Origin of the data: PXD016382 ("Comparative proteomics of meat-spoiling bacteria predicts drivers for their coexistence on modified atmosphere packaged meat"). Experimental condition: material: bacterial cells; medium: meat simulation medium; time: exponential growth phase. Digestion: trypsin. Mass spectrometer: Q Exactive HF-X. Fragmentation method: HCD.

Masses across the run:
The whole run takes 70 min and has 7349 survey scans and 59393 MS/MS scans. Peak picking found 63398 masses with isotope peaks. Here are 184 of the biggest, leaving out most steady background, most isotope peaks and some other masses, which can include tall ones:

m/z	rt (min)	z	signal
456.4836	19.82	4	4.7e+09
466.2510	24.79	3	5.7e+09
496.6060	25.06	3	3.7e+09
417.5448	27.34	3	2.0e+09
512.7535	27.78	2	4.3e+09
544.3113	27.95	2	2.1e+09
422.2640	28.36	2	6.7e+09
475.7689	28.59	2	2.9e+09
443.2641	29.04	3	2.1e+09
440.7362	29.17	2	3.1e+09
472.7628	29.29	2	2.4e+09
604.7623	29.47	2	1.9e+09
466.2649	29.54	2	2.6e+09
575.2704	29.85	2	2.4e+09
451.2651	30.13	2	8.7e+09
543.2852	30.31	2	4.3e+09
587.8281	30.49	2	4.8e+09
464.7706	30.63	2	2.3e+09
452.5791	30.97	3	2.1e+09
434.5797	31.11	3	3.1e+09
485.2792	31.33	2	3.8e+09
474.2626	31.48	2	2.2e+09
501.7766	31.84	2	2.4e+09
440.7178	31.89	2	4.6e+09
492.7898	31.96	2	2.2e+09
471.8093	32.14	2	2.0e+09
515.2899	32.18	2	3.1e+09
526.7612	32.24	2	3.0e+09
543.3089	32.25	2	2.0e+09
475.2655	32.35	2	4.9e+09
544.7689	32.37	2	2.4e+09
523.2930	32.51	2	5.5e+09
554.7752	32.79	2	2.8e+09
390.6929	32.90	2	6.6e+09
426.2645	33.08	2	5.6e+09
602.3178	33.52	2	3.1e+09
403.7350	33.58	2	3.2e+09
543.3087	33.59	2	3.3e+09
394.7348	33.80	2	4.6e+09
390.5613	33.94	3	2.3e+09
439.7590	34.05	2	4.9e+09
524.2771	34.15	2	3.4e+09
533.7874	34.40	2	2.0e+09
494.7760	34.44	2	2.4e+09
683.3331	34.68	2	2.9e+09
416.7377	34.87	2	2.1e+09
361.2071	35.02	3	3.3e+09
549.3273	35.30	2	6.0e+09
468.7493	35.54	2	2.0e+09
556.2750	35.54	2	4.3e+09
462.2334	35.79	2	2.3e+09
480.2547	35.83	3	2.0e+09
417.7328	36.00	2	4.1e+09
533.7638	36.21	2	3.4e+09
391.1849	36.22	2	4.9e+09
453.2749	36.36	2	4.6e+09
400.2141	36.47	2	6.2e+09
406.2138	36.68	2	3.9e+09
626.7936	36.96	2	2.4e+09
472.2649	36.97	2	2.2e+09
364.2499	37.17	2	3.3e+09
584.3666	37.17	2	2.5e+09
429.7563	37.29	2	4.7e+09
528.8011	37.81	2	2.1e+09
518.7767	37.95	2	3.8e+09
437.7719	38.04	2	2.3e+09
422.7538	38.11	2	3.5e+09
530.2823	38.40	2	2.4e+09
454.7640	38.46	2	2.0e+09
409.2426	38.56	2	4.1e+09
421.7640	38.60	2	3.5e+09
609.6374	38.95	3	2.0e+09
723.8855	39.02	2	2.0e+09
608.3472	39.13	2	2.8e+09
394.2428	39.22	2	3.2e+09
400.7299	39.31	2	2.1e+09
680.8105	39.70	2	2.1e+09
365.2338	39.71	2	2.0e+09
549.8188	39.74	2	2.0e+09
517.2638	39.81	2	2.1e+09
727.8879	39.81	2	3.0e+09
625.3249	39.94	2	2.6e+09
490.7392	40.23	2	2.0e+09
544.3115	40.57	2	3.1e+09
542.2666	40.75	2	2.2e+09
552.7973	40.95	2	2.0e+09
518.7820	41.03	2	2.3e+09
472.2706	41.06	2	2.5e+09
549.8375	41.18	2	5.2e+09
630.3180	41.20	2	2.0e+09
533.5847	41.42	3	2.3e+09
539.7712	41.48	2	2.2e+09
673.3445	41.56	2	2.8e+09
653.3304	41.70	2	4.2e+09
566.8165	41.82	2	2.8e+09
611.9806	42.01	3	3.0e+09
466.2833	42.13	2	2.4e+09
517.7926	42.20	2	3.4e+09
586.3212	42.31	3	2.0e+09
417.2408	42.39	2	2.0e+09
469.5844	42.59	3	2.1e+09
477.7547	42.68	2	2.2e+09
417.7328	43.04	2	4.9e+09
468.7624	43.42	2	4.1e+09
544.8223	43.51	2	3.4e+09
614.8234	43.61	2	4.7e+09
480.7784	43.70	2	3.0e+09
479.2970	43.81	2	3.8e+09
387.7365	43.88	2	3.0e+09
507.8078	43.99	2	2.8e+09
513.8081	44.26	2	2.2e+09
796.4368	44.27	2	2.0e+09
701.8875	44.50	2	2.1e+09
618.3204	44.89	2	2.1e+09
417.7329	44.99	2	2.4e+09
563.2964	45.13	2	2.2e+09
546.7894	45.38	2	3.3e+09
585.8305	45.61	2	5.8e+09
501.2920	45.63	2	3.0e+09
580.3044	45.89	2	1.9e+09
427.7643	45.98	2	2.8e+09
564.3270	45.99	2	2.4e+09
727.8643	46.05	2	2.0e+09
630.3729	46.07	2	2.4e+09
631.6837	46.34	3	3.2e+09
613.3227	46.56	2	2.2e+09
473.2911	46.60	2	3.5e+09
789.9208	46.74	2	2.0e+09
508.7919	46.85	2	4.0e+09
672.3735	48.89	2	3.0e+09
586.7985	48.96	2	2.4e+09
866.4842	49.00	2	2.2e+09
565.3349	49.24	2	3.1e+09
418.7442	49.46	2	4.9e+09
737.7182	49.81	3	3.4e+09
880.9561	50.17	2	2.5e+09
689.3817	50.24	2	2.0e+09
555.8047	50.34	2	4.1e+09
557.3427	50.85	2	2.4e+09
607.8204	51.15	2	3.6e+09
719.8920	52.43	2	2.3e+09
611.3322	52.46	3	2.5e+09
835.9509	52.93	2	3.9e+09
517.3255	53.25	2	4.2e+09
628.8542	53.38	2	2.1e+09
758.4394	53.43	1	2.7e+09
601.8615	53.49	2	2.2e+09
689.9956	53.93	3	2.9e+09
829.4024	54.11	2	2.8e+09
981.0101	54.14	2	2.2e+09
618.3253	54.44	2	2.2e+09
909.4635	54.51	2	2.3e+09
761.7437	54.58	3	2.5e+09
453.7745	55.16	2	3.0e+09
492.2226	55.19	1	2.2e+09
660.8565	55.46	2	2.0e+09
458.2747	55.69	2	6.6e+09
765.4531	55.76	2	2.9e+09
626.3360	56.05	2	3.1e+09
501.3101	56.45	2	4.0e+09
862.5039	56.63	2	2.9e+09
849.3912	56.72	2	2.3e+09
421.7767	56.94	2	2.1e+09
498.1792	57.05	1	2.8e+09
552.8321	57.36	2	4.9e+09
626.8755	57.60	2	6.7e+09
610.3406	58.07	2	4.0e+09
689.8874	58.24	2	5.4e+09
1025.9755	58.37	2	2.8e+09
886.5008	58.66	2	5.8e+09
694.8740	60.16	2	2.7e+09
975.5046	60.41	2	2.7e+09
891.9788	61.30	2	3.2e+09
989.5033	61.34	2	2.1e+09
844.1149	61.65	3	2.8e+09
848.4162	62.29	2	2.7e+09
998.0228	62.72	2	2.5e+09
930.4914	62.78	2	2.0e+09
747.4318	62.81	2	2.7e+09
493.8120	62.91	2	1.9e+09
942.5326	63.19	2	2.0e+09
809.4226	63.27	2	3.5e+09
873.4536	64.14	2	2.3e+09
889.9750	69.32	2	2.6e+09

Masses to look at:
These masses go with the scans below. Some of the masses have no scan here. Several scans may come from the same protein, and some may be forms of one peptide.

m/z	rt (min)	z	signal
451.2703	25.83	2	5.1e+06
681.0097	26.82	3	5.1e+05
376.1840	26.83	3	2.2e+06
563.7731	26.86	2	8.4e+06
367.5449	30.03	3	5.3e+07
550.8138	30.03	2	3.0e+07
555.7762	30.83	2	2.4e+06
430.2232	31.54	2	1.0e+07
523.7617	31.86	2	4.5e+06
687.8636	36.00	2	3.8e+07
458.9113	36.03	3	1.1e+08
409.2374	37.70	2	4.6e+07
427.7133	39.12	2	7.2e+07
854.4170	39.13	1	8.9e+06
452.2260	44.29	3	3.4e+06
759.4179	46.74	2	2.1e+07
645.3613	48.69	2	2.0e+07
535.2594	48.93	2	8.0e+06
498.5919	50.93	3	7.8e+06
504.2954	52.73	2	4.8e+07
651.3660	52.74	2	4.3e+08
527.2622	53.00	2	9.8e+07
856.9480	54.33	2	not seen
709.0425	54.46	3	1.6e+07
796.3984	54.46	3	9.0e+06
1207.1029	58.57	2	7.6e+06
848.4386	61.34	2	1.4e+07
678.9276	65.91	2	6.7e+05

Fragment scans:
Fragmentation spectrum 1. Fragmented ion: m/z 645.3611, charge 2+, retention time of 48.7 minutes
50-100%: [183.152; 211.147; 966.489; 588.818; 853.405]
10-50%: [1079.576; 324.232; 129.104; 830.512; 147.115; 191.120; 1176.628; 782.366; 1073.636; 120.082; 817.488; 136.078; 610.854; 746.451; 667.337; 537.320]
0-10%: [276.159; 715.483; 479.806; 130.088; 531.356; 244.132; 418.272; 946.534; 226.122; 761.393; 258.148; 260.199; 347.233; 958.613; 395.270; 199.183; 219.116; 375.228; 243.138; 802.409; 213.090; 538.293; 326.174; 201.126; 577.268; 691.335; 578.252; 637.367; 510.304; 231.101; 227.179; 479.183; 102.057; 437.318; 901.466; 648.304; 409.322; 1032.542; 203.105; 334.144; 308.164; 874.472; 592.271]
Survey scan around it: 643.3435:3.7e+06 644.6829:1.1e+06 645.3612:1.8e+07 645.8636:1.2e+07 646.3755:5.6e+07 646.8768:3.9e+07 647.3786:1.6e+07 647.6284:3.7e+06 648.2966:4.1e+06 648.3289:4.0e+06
Fragment assignments:
147.12	y1 +K
276.16	y2 +E
375.23	y3 +V
538.29	y4 +Y
667.34	y5 +E
782.37	y6 +D
853.41	y7 +A
966.49	y8 +I
1079.58	y9 +I
1176.63	y10 +P
588.82	y10^2
211.15	b2 +IP
324.23	b3 +I
437.32	b4 +I
129.10	y1-H2O
130.09	y1-NH3
258.15	y2-H2O
183.15	a2
409.32	a4
199.18	II-CO internal
227.18	II internal
395.27	PIIA internal
479.18	ADEY internal
102.06	Imm-E
136.08	Imm-Y
Shortlist:
1. IPIIADEYVEK | 99%
Source protein: Valine--tRNA ligase (valS, A0ABP2B5J3)

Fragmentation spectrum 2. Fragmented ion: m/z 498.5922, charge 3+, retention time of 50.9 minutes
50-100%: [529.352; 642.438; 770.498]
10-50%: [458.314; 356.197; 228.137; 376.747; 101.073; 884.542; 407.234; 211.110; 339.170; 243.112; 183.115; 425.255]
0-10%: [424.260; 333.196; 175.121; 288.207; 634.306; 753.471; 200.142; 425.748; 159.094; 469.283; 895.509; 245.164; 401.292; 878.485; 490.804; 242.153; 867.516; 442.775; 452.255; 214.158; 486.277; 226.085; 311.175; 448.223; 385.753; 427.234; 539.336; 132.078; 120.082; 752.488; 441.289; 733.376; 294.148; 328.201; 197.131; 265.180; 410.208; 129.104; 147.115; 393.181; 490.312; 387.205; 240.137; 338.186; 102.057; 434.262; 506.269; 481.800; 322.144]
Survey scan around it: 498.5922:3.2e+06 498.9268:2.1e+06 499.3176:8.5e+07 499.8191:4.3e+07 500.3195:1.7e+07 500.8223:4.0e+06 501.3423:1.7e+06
Fragment assignments:
147.12	y1 +K
333.20	y2 +W
448.22	y3 +D
634.31	y4 +W
733.38	y5 +V
129.10	y1-H2O
240.14	b2-H2O
387.21	b3-H2O
486.28	b4-H2O
102.06	a1
101.07	Imm-Q
120.08	Imm-F
159.09	Imm-W
Shortlist:
1. EKFVEQVWDWK | 90%
Source protein: Valine--tRNA ligase (valS, A0ABP2B5J3)
Apparently also in the isolation window: LNQLAGLLR (2+, m/z 499.32): y1 175.12, b2 228.14, y2 288.21, b3 356.20, y3 401.29, y4 458.31, b4 469.28, y5 529.35, y6 642.44, y7 770.50, y8 884.54

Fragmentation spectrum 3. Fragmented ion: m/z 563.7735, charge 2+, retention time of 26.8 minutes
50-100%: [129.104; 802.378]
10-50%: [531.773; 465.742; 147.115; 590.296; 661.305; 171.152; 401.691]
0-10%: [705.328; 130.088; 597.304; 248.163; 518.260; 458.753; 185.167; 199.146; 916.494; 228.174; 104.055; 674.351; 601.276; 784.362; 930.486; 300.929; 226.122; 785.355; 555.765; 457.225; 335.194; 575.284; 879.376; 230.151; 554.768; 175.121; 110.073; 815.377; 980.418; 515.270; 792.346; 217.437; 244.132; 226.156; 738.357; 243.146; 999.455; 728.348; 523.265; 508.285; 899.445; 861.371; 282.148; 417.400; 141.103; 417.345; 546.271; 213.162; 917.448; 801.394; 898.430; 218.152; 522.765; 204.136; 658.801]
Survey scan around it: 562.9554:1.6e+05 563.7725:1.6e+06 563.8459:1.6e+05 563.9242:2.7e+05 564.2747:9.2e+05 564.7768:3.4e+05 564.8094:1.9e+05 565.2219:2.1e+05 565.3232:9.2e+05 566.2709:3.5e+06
Fragment assignments:
147.12	y1 +K
248.16	y2 +T
335.19	y3 +S
546.27	b4
661.31	b5 +D
792.35	b6 +M
879.38	b7 +S
980.42	b8 +T
129.10	y1-H2O
130.09	y1-NH3
230.15	y2-H2O
597.30	b5-CH4SO
728.35	b6-CH4SO
815.38	b7-CH4SO
861.37	b7-H2O
531.77	prec-CH4SO^2
554.77	prec-H2O^2
104.06	Imm-M
Shortlist:
1. M(ox)REIDMSTK | 99%
Source protein: Valine--tRNA ligase (valS, A0ABP2B5J3)

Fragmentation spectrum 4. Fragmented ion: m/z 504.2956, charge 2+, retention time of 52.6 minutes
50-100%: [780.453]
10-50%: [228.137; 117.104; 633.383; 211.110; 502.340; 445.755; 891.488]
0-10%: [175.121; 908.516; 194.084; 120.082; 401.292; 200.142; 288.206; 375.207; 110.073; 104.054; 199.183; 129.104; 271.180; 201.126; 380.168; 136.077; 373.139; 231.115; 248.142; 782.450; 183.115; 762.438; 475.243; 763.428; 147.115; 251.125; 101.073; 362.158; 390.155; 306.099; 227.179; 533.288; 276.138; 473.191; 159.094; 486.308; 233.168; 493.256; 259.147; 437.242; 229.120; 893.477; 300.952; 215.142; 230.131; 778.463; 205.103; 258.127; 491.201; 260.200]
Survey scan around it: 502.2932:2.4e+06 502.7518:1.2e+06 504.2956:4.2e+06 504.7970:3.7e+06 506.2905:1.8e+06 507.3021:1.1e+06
Fragment assignments:
175.12	y1 +R
288.21	y2 +I
401.29	y3 +I
502.34	y4 +T
633.38	y5 +M
780.45	y6 +F
908.52	y7 +Q
228.14	b2 +VQ
375.21	b3 +F
271.18	y2-NH3
762.44	y6-H2O
763.43	y6-NH3
891.49	y7-NH3
445.76	y7-H2O^2
211.11	b2-NH3
200.14	a2
199.18	II-CO internal
215.14	TI internal
227.18	II internal
248.14	QF-CO internal
276.14	QF internal
362.16	FMT-H2O internal
380.17	FMT internal
493.26	FMTI internal
101.07	Imm-Q
104.05	Imm-M
120.08	Imm-F
Shortlist:
1. VQFMTIIR | 99%
Source protein: Arginine repressor (argR, A0A9Q3SX45)

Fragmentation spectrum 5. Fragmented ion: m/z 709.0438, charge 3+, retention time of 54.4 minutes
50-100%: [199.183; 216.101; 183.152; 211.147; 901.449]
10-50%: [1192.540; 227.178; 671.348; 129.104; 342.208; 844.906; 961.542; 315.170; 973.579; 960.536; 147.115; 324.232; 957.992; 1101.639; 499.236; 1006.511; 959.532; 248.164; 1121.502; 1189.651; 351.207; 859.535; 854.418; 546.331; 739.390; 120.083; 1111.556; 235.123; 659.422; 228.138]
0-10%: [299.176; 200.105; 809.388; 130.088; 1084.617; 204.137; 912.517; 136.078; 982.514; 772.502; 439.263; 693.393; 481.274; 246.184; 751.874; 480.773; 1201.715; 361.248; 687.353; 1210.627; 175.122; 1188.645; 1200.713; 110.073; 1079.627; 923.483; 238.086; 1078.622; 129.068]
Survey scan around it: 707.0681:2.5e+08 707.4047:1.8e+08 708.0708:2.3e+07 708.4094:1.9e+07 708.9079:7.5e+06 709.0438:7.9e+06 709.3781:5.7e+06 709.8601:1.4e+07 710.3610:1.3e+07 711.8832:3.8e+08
Compared with scan 1, this peptide measures about 835.40 Da heavier. The peaks in common include that scan's b2, b3 and y1. Shifted by that mass, divided by the ion's charge: scan 1's y2 to 1111.56 (y10 here), y3 to 1210.63 (y11 here), y10^2 to 1006.51 (y18^2 here).
Fragment assignments:
147.12	y1 +K
246.18	y2 +V
739.39	y7
854.42	y8 +D
982.51	y9 +K
1111.56	y10 +E
1210.63	y11 +V
687.35	y12^2 +Y
751.87	y13^2 +E
809.39	y14^2 +D
844.91	y15^2 +A
901.45	y16^2 +I
957.99	y17^2 +I
1006.51	y18^2 +P
671.35	y18^3
211.15	b2 +IP
324.23	b3 +I
129.10	y1-H2O
130.09	y1-NH3
183.15	a2
216.10	GTG internal
120.08	Imm-F
136.08	Imm-Y
Shortlist:
1. IPIIADEYVEKDFGTGMVK | 99%
Source protein: Valine--tRNA ligase (valS, A0ABP2B5J3)

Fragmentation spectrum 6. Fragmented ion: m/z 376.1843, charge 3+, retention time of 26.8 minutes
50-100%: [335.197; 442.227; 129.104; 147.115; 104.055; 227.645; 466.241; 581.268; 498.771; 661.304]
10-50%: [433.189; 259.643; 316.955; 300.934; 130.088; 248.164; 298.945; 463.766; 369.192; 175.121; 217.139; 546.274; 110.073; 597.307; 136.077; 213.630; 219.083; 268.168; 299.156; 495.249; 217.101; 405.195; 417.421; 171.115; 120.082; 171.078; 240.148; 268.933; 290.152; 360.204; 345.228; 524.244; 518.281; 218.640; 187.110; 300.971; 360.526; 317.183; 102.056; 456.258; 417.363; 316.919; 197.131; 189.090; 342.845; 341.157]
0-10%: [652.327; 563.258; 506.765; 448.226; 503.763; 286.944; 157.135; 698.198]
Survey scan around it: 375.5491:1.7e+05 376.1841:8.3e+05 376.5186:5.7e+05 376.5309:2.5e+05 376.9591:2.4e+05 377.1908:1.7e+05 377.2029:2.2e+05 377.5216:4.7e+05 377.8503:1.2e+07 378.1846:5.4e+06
Same neutral mass as scan 3, at another charge and at about the same time. The peaks in common include that scan's b4, b5, y1, y2 and y3.
Fragment assignments:
147.12	y1 +K
248.16	y2 +T
335.20	y3 +S
466.24	y4 +M
581.27	y5 +D
433.19	b3 +M(ox)RE
217.10	b3^2
546.27	b4 +I
661.30	b5 +D
129.10	y1-H2O
130.09	y1-NH3
317.18	y3-H2O
448.23	y4-H2O
563.26	y5-H2O
240.15	b2-CH4SO
369.19	b3-CH4SO
597.31	b5-CH4SO
405.20	a3
518.28	a4
102.06	Imm-E
104.06	Imm-M
Shortlist:
1. M(ox)REIDMSTK | 99%
Source protein: Valine--tRNA ligase (valS, A0ABP2B5J3)

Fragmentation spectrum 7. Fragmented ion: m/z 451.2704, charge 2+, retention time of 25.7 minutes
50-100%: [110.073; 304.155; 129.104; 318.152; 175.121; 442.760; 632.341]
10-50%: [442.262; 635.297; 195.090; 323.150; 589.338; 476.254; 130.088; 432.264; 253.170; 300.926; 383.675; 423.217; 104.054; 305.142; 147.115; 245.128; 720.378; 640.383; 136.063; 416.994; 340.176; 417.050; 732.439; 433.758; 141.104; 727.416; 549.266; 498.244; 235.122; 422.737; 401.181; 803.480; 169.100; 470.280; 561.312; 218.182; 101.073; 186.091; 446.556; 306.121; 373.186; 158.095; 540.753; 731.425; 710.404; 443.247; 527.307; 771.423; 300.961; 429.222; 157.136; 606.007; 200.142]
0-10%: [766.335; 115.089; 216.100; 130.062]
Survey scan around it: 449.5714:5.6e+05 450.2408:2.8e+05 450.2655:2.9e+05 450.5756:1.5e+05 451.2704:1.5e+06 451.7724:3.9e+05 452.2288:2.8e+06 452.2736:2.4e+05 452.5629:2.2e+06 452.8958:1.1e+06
Fragment assignments:
175.12	y1 +R
432.26	y4 +GIS
561.31	y5 +E
632.34	y6 +A
470.28	b4
527.31	b5 +G
640.38	b6 +I
727.42	b7 +S
158.10	y1-NH3
245.13	y2-NH3
771.42	y7-NH3
253.17	b2-NH3
710.40	b7-NH3
442.26	prec-H2O^2
442.76	prec-NH3^2
Shortlist:
1. LRAEGISR | 90%
Source protein: Valine--tRNA ligase (valS, A0ABP2B5J3)
Apparently also in the isolation window: DREPHMLSGGQK (3+, m/z 452.23): y1 147.12, b3 401.18, y5 476.25, y6 589.34, b5 635.30, y7 720.38, b6 766.34

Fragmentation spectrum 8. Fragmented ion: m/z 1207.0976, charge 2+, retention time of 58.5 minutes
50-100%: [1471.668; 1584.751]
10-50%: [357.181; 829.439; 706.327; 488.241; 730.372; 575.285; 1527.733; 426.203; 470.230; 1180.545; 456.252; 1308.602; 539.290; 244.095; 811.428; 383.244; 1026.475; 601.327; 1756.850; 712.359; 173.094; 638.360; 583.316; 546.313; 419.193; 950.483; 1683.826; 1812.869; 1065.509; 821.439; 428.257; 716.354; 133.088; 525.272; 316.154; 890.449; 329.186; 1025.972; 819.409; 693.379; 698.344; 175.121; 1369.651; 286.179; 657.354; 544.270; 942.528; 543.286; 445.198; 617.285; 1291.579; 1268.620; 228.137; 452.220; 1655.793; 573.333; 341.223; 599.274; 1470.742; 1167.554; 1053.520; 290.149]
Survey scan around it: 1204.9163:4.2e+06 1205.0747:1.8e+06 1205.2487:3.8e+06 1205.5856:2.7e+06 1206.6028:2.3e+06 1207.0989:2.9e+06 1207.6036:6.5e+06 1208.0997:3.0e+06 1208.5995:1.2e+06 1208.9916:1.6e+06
Fragment assignments:
383.24	y3 +HVK
546.31	y4 +Y
693.38	y5 +F
821.44	y7 +GA
950.48	y8 +E
1065.51	y9 +D
1180.55	y10 +D
1308.60	y11 +Q
1471.67	y12 +Y
1584.75	y13 +I
1683.83	y14 +V
1812.87	y15 +E
173.09	b2 +TA
286.18	b3 +L
488.24	b5 +SD
601.33	b6 +I
730.37	b7 +E
829.44	b8 +V
942.53	b9 +I
1291.58	y11-NH3
470.23	b5-H2O
583.32	b6-H2O
712.36	b7-H2O
811.43	b8-H2O
573.33	a6
244.10	QD internal
316.15	LSD internal
445.20	SDIE internal
Shortlist:
1. TALSDIEVIYQDDEGAFYHVK | 99%
Source protein: Valine--tRNA ligase (valS, A0ABP2B5J3)

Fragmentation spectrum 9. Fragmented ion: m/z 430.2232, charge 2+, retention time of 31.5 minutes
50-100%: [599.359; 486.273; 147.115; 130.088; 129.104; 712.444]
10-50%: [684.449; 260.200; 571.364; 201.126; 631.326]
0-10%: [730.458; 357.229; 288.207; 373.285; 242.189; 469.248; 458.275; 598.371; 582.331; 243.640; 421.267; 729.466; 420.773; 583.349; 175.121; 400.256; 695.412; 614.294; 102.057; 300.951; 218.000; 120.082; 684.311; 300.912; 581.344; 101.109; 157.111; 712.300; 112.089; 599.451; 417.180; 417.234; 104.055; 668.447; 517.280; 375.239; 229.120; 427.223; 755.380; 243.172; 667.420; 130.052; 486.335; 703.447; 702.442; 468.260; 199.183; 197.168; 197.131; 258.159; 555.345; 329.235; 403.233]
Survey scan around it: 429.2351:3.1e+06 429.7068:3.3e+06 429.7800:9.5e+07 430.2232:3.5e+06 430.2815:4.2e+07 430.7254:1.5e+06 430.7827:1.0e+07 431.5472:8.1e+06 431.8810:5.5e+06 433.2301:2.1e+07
Fragment assignments:
175.12	y1 +R
288.21	y2 +L
403.23	y3 +D
517.28	y4 +N
631.33	y5 +N
229.12	b2 +DI
157.11	y1-H2O
614.29	y5-NH3
201.13	a2
112.09	Imm-R-NH3
Shortlist:
1. DINNDLR | 70%
2. anything else | 30%
Source protein: Arginine repressor (argR, A0A9Q3SX45), if the peptide is right

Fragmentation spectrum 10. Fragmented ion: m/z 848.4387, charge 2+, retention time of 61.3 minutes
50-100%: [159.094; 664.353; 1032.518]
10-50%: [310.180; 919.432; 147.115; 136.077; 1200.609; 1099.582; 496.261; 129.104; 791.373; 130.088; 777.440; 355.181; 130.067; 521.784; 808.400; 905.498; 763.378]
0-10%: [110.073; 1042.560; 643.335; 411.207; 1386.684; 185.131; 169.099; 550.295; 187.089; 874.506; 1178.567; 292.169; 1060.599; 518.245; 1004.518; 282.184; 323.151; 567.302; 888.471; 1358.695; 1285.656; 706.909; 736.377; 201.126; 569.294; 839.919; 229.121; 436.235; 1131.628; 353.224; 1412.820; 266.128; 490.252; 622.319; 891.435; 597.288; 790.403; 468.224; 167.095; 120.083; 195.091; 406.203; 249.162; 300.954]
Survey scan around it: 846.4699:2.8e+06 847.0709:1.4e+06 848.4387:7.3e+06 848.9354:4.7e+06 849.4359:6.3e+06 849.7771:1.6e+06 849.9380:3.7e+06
Fragment assignments:
147.12	y1 +K
310.18	y2 +Y
496.26	y3 +W
567.30	y4 +A
664.35	y5 +P
777.44	y6 +I
905.50	y7 +Q
1042.56	y8 +H
521.78	y8^2
1099.58	y9 +G
550.30	y9^2
1285.66	y10 +W
643.34	y10^2
736.38	y11^2 +W
411.21	b3 +(pyro)-QLW
597.29	b4 +W
791.37	b6 +GH
919.43	b7 +Q
1032.52	b8 +I
1200.61	b10 +PA
1386.68	b11 +W
129.10	y1-H2O
130.09	y1-NH3
292.17	y2-H2O
888.47	y7-NH3
569.29	a4
763.38	a6
891.44	a7
1004.52	a8
1358.70	a11
839.92	prec-NH3^2
167.10	GH-CO internal
169.10	PA internal
195.09	GH internal
266.13	HQ internal
282.18	IPA internal
323.15	GHQ internal
355.18	PAW internal
436.24	GHQI internal
518.25	PAWY internal
110.07	Imm-H
136.08	Imm-Y
159.09	Imm-W
Shortlist:
1. (pyro)-QLWWGHQIPAWYK | 99%
Source protein: Valine--tRNA ligase (valS, A0ABP2B5J3)

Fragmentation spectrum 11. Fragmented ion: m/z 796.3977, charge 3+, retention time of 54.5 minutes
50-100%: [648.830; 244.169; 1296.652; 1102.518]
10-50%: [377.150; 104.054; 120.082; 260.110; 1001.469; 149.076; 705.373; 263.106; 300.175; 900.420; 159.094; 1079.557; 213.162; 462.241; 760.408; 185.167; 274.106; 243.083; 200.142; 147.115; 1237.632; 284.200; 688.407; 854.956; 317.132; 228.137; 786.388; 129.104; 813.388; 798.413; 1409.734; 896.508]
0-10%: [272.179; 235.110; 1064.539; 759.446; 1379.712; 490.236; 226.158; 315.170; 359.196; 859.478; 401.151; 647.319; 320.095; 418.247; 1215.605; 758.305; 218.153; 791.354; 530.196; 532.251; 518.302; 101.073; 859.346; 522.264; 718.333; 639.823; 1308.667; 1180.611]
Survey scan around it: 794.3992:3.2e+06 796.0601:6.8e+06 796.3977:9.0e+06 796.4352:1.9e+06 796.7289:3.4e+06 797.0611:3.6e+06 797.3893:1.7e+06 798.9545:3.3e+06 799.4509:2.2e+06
Fragment assignments:
147.12	y1 +K
218.15	y2 +A
518.30	y5 +ATQ
688.41	y7 +GI
759.45	y8 +A
896.51	y9 +H
1296.65	y13
648.83	y13^2
1409.73	y14 +L
705.37	y14^2
798.41	y15^2 +W
854.96	y16^2 +L
260.11	b2 +MQ
317.13	b3 +G
791.35	b7
129.10	y1-H2O
200.14	y2-H2O
639.82	y13-H2O^2
243.08	b2-NH3
320.10	GM(ox)D internal
401.15	PGMD internal
101.07	Imm-Q
104.05	Imm-M
159.09	Imm-W
Shortlist:
1. MQGM(ox)DVLWLPGMDHAGIATQAK selected as M+1 | 99%
Source protein: Valine--tRNA ligase (valS, A0ABP2B5J3)

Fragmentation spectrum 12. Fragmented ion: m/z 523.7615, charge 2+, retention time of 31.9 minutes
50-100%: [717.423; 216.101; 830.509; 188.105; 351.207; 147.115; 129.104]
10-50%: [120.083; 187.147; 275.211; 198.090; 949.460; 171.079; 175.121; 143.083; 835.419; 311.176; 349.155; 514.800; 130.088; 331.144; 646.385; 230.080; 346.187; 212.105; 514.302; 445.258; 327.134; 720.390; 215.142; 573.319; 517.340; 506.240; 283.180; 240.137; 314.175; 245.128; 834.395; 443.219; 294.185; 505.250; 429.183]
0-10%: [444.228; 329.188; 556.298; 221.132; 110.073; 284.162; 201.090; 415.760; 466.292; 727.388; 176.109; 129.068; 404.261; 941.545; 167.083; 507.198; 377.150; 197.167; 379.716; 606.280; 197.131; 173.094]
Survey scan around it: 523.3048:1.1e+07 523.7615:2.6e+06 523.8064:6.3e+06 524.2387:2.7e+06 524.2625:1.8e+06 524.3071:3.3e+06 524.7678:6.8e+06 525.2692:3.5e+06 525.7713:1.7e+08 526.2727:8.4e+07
Fragment assignments:
175.12	y1 +R
346.19	y3 +GN
445.26	y4 +V
573.32	y5 +Q
720.39	y6 +F
835.42	y7 +D
949.46	y8 +N
212.11	b2 +PN
327.13	b3 +D
120.08	Imm-F
Shortlist:
1. PNDFQVGNR | 99%
Source protein: Valine--tRNA ligase (valS, A0ABP2B5J3)

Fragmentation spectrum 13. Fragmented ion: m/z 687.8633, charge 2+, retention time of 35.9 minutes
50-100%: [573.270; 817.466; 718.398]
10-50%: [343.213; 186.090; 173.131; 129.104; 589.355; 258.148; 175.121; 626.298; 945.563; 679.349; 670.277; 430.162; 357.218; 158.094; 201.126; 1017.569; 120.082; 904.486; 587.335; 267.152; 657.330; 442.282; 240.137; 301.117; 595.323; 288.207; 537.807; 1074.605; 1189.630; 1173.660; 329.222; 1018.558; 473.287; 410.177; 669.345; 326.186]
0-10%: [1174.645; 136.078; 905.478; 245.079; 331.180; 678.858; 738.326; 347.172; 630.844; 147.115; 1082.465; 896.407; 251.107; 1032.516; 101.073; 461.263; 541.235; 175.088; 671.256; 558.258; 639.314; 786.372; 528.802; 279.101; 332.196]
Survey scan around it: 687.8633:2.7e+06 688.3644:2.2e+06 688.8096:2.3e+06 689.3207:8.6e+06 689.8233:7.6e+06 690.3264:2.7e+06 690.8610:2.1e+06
Fragment assignments:
175.12	y1 +R
343.21	y3 +PA
442.28	y4 +V
589.36	y5 +F
718.40	y6 +E
817.47	y7 +V
945.56	y8 +K
473.29	y8^2
1074.61	y9 +E
537.81	y9^2
1189.63	y10 +D
595.32	y10^2
630.84	y11^2 +A
186.09	b2 +NA
301.12	b3 +D
430.16	b4 +E
558.26	b5 +K
657.33	b6 +V
786.37	b7 +E
1032.52	b9 +FV
326.19	y3-NH3
528.80	y9-H2O^2
541.24	b5-NH3
639.31	b6-H2O
158.09	a2
678.86	prec-H2O^2
679.35	prec-NH3^2
240.14	EK-H2O internal
245.08	DE internal
258.15	EK internal
357.22	EKV internal
120.08	Imm-F
Shortlist:
1. NADEKVEFVPAR | 99%
Source protein: Valine--tRNA ligase (valS, A0ABP2B5J3)

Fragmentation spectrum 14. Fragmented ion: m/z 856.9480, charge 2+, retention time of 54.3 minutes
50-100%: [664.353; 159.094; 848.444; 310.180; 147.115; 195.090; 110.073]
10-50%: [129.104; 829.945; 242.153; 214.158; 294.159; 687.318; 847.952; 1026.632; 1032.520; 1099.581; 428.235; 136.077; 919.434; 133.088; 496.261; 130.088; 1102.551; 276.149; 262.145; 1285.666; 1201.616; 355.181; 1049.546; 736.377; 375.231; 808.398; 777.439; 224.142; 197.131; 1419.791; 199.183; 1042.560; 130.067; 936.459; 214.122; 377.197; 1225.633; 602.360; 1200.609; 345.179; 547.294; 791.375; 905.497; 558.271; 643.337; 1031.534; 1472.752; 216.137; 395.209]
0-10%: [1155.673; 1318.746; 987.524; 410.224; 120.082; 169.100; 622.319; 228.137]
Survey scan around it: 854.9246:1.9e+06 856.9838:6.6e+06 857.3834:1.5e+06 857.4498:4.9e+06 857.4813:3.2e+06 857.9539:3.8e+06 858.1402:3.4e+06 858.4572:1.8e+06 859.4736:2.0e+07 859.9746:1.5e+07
Relative to scan 10, this peptide measures about 17.02 Da heavier. Shared peaks include that scan's y5, y6, y7, y8, y9, y10, y10^2 and y11^2. Shifted by that mass: scan 10's b3 to 428.24, b6 to 808.40, b7 to 936.46, b8 to 1049.55.
Fragment assignments:
147.12	y1 +K
310.18	y2 +Y
496.26	y3 +W
664.35	y5 +PA
777.44	y6 +I
905.50	y7 +Q
1042.56	y8 +H
1099.58	y9 +G
1285.67	y10 +W
643.34	y10^2
736.38	y11^2 +W
242.15	b2 +QL
428.24	b3 +W
808.40	b6 +WGH
936.46	b7 +Q
1049.55	b8 +I
129.10	y1-H2O
130.09	y1-NH3
224.14	b2-H2O
410.22	b3-H2O
791.38	b6-NH3
919.43	b7-NH3
1031.53	b8-H2O
1032.52	b8-NH3
1200.61	b10-NH3
214.16	a2
847.95	prec-H2O^2
848.44	prec-NH3^2
169.10	PA internal
355.18	PAW internal
110.07	Imm-H
136.08	Imm-Y
159.09	Imm-W
Shortlist:
1. QLWWGHQIPAWYK | 99%
Source protein: Valine--tRNA ligase (valS, A0ABP2B5J3)
Apparently also in the isolation window: HGVTYEPLTLNILDK (2+, m/z 856.97): b2 195.09, y2 262.15, b3 294.16, y3 375.23, b4 395.21, b5 558.27, y5 602.36, b6 687.32, y9 1026.63, y10 1155.67, b11 1225.63, y11 1318.75, y12 1419.79

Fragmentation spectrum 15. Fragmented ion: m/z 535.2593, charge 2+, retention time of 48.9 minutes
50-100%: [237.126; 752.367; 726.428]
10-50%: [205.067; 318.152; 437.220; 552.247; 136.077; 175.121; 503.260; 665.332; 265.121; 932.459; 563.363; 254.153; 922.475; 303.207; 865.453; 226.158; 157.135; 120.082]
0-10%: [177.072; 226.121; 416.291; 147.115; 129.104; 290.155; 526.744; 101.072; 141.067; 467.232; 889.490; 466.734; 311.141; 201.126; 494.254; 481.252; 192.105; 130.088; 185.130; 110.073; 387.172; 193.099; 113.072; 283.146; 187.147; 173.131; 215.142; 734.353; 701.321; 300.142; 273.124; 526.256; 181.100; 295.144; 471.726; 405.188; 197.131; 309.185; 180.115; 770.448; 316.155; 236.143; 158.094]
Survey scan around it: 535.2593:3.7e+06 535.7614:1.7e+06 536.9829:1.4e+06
Fragment assignments:
175.12	y1 +R
437.22	y3 +FD
552.25	y4 +D
665.33	y5 +L
752.37	y6 +S
865.45	y7 +L
922.48	y8 +G
205.07	b2 +M(ox)G
318.15	b3 +L
405.19	b4 +S
158.09	y1-NH3
273.12	y2-NH3
734.35	y6-H2O
141.07	b2-CH4SO
254.15	b3-CH4SO
300.14	b3-H2O
387.17	b4-H2O
177.07	a2
290.16	a3
503.26	prec-CH4SO^2
526.26	prec-H2O^2
526.74	prec-NH3^2
173.13	LS-CO internal
201.13	LS internal
316.16	SLD internal
120.08	Imm-F
Shortlist:
1. M(ox)GLSLDFDR | 99%
Source protein: Valine--tRNA ligase (valS, A0ABP2B5J3)

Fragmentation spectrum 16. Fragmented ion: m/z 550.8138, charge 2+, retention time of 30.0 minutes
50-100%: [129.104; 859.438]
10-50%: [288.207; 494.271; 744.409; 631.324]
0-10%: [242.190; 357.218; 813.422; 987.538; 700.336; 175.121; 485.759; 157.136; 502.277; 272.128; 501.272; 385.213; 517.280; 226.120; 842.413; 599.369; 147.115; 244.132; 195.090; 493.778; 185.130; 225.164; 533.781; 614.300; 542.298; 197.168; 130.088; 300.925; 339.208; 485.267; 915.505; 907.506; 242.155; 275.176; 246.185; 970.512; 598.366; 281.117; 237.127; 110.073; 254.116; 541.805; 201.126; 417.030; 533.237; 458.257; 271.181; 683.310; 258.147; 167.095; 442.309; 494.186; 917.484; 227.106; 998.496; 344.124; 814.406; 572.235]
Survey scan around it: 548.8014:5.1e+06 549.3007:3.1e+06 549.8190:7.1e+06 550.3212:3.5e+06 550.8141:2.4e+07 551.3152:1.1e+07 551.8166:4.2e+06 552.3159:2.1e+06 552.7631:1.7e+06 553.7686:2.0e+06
Fragment assignments:
175.12	y1 +R
288.21	y2 +L
517.28	y4 +ND
631.32	y5 +N
744.41	y6 +I
859.44	y7 +D
987.54	y8 +K
494.27	y8^2
242.19	b2 +IK
357.22	b3 +D
813.42	b7
271.18	y2-NH3
614.30	y5-NH3
842.41	y7-NH3
970.51	y8-NH3
485.27	y8-H2O^2
485.76	y8-NH3^2
225.16	b2-NH3
339.21	b3-H2O
541.81	prec-H2O^2
542.30	prec-NH3^2
244.13	KD internal
344.12	NND internal
Shortlist:
1. IKDINNDLR | 99%
Source protein: Arginine repressor (argR, A0A9Q3SX45)

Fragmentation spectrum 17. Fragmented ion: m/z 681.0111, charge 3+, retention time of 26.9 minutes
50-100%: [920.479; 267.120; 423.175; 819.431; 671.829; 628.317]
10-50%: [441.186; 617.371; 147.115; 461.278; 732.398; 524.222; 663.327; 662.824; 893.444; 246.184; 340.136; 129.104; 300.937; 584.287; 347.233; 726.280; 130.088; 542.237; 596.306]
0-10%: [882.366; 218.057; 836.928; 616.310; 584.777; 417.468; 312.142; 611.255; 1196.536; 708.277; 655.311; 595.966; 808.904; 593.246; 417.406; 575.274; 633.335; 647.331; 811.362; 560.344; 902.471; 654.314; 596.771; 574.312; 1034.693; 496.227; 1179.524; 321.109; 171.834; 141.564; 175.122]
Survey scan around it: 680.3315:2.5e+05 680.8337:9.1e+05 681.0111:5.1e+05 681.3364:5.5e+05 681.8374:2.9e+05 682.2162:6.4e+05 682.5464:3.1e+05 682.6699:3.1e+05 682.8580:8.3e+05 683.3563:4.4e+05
Fragment assignments: -
Shortlist: none found

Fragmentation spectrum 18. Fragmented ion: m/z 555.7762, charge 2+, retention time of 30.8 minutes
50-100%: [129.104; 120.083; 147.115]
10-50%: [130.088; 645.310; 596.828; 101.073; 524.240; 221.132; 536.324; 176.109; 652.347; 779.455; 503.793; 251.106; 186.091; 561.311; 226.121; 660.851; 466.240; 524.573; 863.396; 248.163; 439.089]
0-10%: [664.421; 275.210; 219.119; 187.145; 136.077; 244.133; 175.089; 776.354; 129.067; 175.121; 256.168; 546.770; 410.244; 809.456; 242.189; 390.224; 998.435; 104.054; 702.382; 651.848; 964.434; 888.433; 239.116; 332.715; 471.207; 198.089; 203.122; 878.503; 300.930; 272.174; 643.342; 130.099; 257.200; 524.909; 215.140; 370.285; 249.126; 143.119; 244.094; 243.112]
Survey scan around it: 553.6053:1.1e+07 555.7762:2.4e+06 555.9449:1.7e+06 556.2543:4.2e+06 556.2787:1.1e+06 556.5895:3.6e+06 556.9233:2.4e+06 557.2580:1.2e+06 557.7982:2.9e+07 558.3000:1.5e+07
Relative to scan 6, this peptide measures about 15.99 Da lighter. Shared peaks include scan 6's y1, y2 and y4. Shifted by that mass: that scan's b5 to 645.31.
Fragment assignments:
147.12	y1 +K
248.16	y2 +T
466.24	y4 +MS
645.31	b5
776.35	b6 +M
964.43	b8 +ST
129.10	y1-H2O
130.09	y1-NH3
546.77	prec-H2O^2
104.05	Imm-M
Shortlist:
1. MREIDMSTK | 98%
Source protein: Valine--tRNA ligase (valS, A0ABP2B5J3)

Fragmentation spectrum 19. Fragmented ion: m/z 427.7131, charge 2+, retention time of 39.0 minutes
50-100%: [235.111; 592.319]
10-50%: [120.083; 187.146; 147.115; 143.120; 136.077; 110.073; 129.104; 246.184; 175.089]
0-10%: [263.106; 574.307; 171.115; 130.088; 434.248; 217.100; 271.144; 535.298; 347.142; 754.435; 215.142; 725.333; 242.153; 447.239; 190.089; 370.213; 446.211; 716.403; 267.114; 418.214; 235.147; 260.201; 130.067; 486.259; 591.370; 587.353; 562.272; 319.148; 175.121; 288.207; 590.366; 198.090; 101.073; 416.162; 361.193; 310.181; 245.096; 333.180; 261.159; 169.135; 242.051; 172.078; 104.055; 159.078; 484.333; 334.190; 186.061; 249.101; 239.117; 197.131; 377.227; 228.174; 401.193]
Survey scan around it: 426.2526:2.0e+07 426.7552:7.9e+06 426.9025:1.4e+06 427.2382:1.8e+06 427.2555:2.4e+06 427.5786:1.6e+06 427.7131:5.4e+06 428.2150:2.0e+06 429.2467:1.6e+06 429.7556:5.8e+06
Fragment assignments:
147.12	y1 +K
246.18	y2 +V
377.23	y3 +M
434.25	y4 +G
535.30	y5 +T
592.32	y6 +G
263.11	b2 +DF
129.10	y1-H2O
130.09	y1-NH3
228.17	y2-H2O
574.31	y6-H2O
361.19	y7-H2O^2
245.10	b2-H2O
235.11	a2
159.08	GT internal
347.14	GTGM internal
104.06	Imm-M
120.08	Imm-F
Shortlist:
1. DFGTGMVK | 99%
Source protein: Valine--tRNA ligase (valS, A0ABP2B5J3)

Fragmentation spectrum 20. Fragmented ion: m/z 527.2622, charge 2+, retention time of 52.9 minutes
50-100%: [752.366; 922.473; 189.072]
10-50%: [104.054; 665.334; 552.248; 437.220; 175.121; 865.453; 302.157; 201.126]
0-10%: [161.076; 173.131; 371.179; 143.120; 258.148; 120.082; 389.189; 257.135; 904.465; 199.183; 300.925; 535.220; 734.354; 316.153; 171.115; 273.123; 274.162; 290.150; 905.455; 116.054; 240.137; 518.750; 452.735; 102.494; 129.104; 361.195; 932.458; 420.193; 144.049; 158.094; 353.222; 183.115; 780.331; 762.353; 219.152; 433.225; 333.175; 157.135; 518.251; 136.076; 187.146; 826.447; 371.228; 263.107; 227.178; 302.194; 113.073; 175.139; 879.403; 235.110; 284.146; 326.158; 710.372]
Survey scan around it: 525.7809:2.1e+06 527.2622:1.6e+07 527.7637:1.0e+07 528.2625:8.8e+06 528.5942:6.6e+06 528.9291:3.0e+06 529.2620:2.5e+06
Against scan 15, this peptide measures about 15.99 Da lighter. The peaks in common include scan 15's y1, y3, y4, y5, y6, y7 and y8. Shifted by that mass: that scan's b2 to 189.07, b3 to 302.16, b4 to 389.19.
Fragment assignments:
175.12	y1 +R
290.15	y2 +D
437.22	y3 +F
552.25	y4 +D
665.33	y5 +L
752.37	y6 +S
865.45	y7 +L
922.47	y8 +G
189.07	b2 +MG
302.16	b3 +L
389.19	b4 +S
879.40	b8
158.09	y1-NH3
273.12	y2-NH3
420.19	y3-NH3
535.22	y4-NH3
734.35	y6-H2O
904.47	y8-H2O
905.46	y8-NH3
452.74	y8-H2O^2
284.15	b3-H2O
371.18	b4-H2O
161.08	a2
274.16	a3
361.20	a4
518.25	prec-H2O^2
518.75	prec-NH3^2
143.12	GL-CO internal
171.12	GL internal
173.13	LS-CO internal
183.12	LS-H2O internal
201.13	LS internal
235.11	DF-CO internal
240.14	GLS-H2O internal
258.15	GLS internal
263.11	DF internal
316.15	SLD internal
104.05	Imm-M
120.08	Imm-F
Shortlist:
1. MGLSLDFDR | 99%
Source protein: Valine--tRNA ligase (valS, A0ABP2B5J3)

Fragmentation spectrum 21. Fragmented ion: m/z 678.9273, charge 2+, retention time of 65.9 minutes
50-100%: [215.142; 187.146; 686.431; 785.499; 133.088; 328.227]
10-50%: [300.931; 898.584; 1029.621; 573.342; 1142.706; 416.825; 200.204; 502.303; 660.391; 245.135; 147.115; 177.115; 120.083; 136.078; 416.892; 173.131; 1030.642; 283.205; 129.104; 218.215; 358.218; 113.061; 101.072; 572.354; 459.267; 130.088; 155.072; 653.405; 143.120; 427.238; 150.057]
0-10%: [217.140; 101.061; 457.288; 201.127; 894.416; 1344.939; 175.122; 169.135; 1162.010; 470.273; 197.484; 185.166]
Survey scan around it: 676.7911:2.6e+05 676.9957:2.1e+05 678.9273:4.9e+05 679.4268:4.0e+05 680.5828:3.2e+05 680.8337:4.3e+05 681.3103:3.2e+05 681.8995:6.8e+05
Fragment assignments:
147.12	y1 +K
502.30	y4 +NQL
573.34	y5 +A
686.43	y6 +L
785.50	y7 +V
898.58	y8 +L
1029.62	y9 +M
1142.71	y10 +L
215.14	b2 +TL
328.23	b3 +L
459.27	b4 +M
572.35	b5 +L
129.10	y1-H2O
130.09	y1-NH3
653.41	b6-H2O
187.15	a2
217.14	LM-CO internal
245.14	LM internal
358.22	LLM internal
427.24	LANQ internal
457.29	LMLV internal
101.07	Imm-Q
Shortlist:
1. TLLMLVLANQLK | 99%
Source protein: SDR family NAD(P)-dependent oxidoreductase (C122C_1294, A0A9Q3SXW8)

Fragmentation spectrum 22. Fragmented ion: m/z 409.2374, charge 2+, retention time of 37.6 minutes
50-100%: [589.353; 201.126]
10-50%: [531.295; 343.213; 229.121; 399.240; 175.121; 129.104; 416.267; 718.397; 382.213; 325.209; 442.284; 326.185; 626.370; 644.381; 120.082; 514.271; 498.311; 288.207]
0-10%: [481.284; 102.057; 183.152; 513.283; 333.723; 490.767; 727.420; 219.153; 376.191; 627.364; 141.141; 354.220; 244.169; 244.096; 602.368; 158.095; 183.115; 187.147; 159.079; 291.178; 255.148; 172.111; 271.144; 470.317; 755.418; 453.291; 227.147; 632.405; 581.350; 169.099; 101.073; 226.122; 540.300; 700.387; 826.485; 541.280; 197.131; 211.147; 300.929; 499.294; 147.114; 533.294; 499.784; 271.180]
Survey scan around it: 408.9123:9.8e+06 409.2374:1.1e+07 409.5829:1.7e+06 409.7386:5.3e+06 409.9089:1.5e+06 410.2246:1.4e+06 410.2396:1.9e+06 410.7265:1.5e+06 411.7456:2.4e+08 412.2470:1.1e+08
Against scan 13, this peptide measures about 557.25 Da lighter. Recurring here: scan 13's y1, y3, y4, y5 and y6. Shifted by that mass: that scan's b7 to 229.12 (b2 here).
Fragment assignments:
175.12	y1 +R
343.21	y3 +PA
442.28	y4 +V
589.35	y5 +F
718.40	y6 +E
229.12	b2 +VE
376.19	b3 +F
158.10	y1-NH3
326.19	y3-NH3
700.39	y6-H2O
201.13	a2
169.10	PA internal
197.13	VP internal
102.06	Imm-E
120.08	Imm-F
Shortlist:
1. VEFVPAR | 99%
Source protein: Valine--tRNA ligase (valS, A0ABP2B5J3)

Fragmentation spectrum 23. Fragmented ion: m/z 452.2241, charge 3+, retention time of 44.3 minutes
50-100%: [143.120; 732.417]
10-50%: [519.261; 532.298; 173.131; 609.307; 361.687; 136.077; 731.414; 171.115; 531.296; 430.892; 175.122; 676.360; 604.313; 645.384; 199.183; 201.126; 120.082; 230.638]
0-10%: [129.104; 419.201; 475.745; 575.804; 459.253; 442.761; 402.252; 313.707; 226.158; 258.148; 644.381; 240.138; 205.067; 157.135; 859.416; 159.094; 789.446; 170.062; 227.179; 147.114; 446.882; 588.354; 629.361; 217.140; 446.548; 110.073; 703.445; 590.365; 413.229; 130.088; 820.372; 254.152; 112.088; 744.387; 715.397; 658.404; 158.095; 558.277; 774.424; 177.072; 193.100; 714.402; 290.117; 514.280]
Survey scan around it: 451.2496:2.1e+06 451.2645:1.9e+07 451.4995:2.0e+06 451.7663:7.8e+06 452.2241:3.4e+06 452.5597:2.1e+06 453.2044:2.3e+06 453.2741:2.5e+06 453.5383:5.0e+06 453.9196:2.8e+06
Fragment assignments:
175.12	y1 +R
230.64	y3^2 +RE
361.69	y5^2 +FD
419.20	y6^2 +D
475.75	y7^2 +L
519.26	y8^2 +S
575.80	y9^2 +L
604.31	y10^2 +G
205.07	b2 +M(ox)G
158.10	y1-NH3
820.37	y6-NH3
254.15	b3-CH4SO
177.07	a2
430.89	prec-CH4SO^3
446.55	prec-NH3^3
240.14	GLS-H2O internal
258.15	GLS internal
112.09	Imm-R-NH3
120.08	Imm-F
446.88	prec-NH3^3 13C
Shortlist:
1. M(ox)GLSLDFDRER | 99%
Source protein: Valine--tRNA ligase (valS, A0ABP2B5J3)

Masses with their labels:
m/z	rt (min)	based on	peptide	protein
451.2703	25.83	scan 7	LRAEGISR	valS
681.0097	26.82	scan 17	no label	-
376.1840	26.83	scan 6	M(ox)REIDMSTK	valS
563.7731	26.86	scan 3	M(ox)REIDMSTK	valS
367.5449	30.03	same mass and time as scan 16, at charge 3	IKDINNDLR	argR
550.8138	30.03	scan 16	IKDINNDLR	argR
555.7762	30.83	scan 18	MREIDMSTK	valS
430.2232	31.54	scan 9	DINNDLR (uncertain)	argR, if the peptide is right
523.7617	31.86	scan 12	PNDFQVGNR	valS
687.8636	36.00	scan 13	NADEKVEFVPAR	valS
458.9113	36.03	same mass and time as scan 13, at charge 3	NADEKVEFVPAR	valS
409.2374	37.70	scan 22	VEFVPAR	valS
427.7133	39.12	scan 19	DFGTGMVK	valS
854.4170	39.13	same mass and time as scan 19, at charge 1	DFGTGMVK	valS
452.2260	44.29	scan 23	M(ox)GLSLDFDRER	valS
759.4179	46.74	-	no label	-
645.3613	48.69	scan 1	IPIIADEYVEK	valS
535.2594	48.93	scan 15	M(ox)GLSLDFDR	valS
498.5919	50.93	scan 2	EKFVEQVWDWK	valS
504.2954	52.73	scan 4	VQFMTIIR	argR
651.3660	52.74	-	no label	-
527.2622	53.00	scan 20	MGLSLDFDR	valS
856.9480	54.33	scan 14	QLWWGHQIPAWYK	valS
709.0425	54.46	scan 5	IPIIADEYVEKDFGTGMVK	valS
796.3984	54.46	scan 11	MQGM(ox)DVLWLPGMDHAGIATQAK selected as M+1	valS
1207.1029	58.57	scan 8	TALSDIEVIYQDDEGAFYHVK	valS
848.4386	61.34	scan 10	(pyro)-QLWWGHQIPAWYK	valS
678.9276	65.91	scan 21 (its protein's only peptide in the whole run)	TLLMLVLANQLK	SDR family NAD(P)-dependent oxidoreductase (A0A9Q3SXW8) (rests on one peptide)

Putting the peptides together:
- Scans 1, 2, 3, 5, 6, 7, 8, 10, 11, 12, 13, 14, 15, 18, 19, 20, 22 and 23: 14 peptides of Valine--tRNA ligase (valS, A0ABP2B5J3). These scans cover residues 1-9, 78-99, 104-111, 117-127, 141-151, 190-210, 267-285, 292-300, 389-400 and 420-432 of its 894 residues.
- Scans 4 and 16: 2 peptides of Arginine repressor (argR, A0A9Q3SX45). These scans cover residues 54-62 and 96-103 of its 156 residues. Scan 9 may belong here too.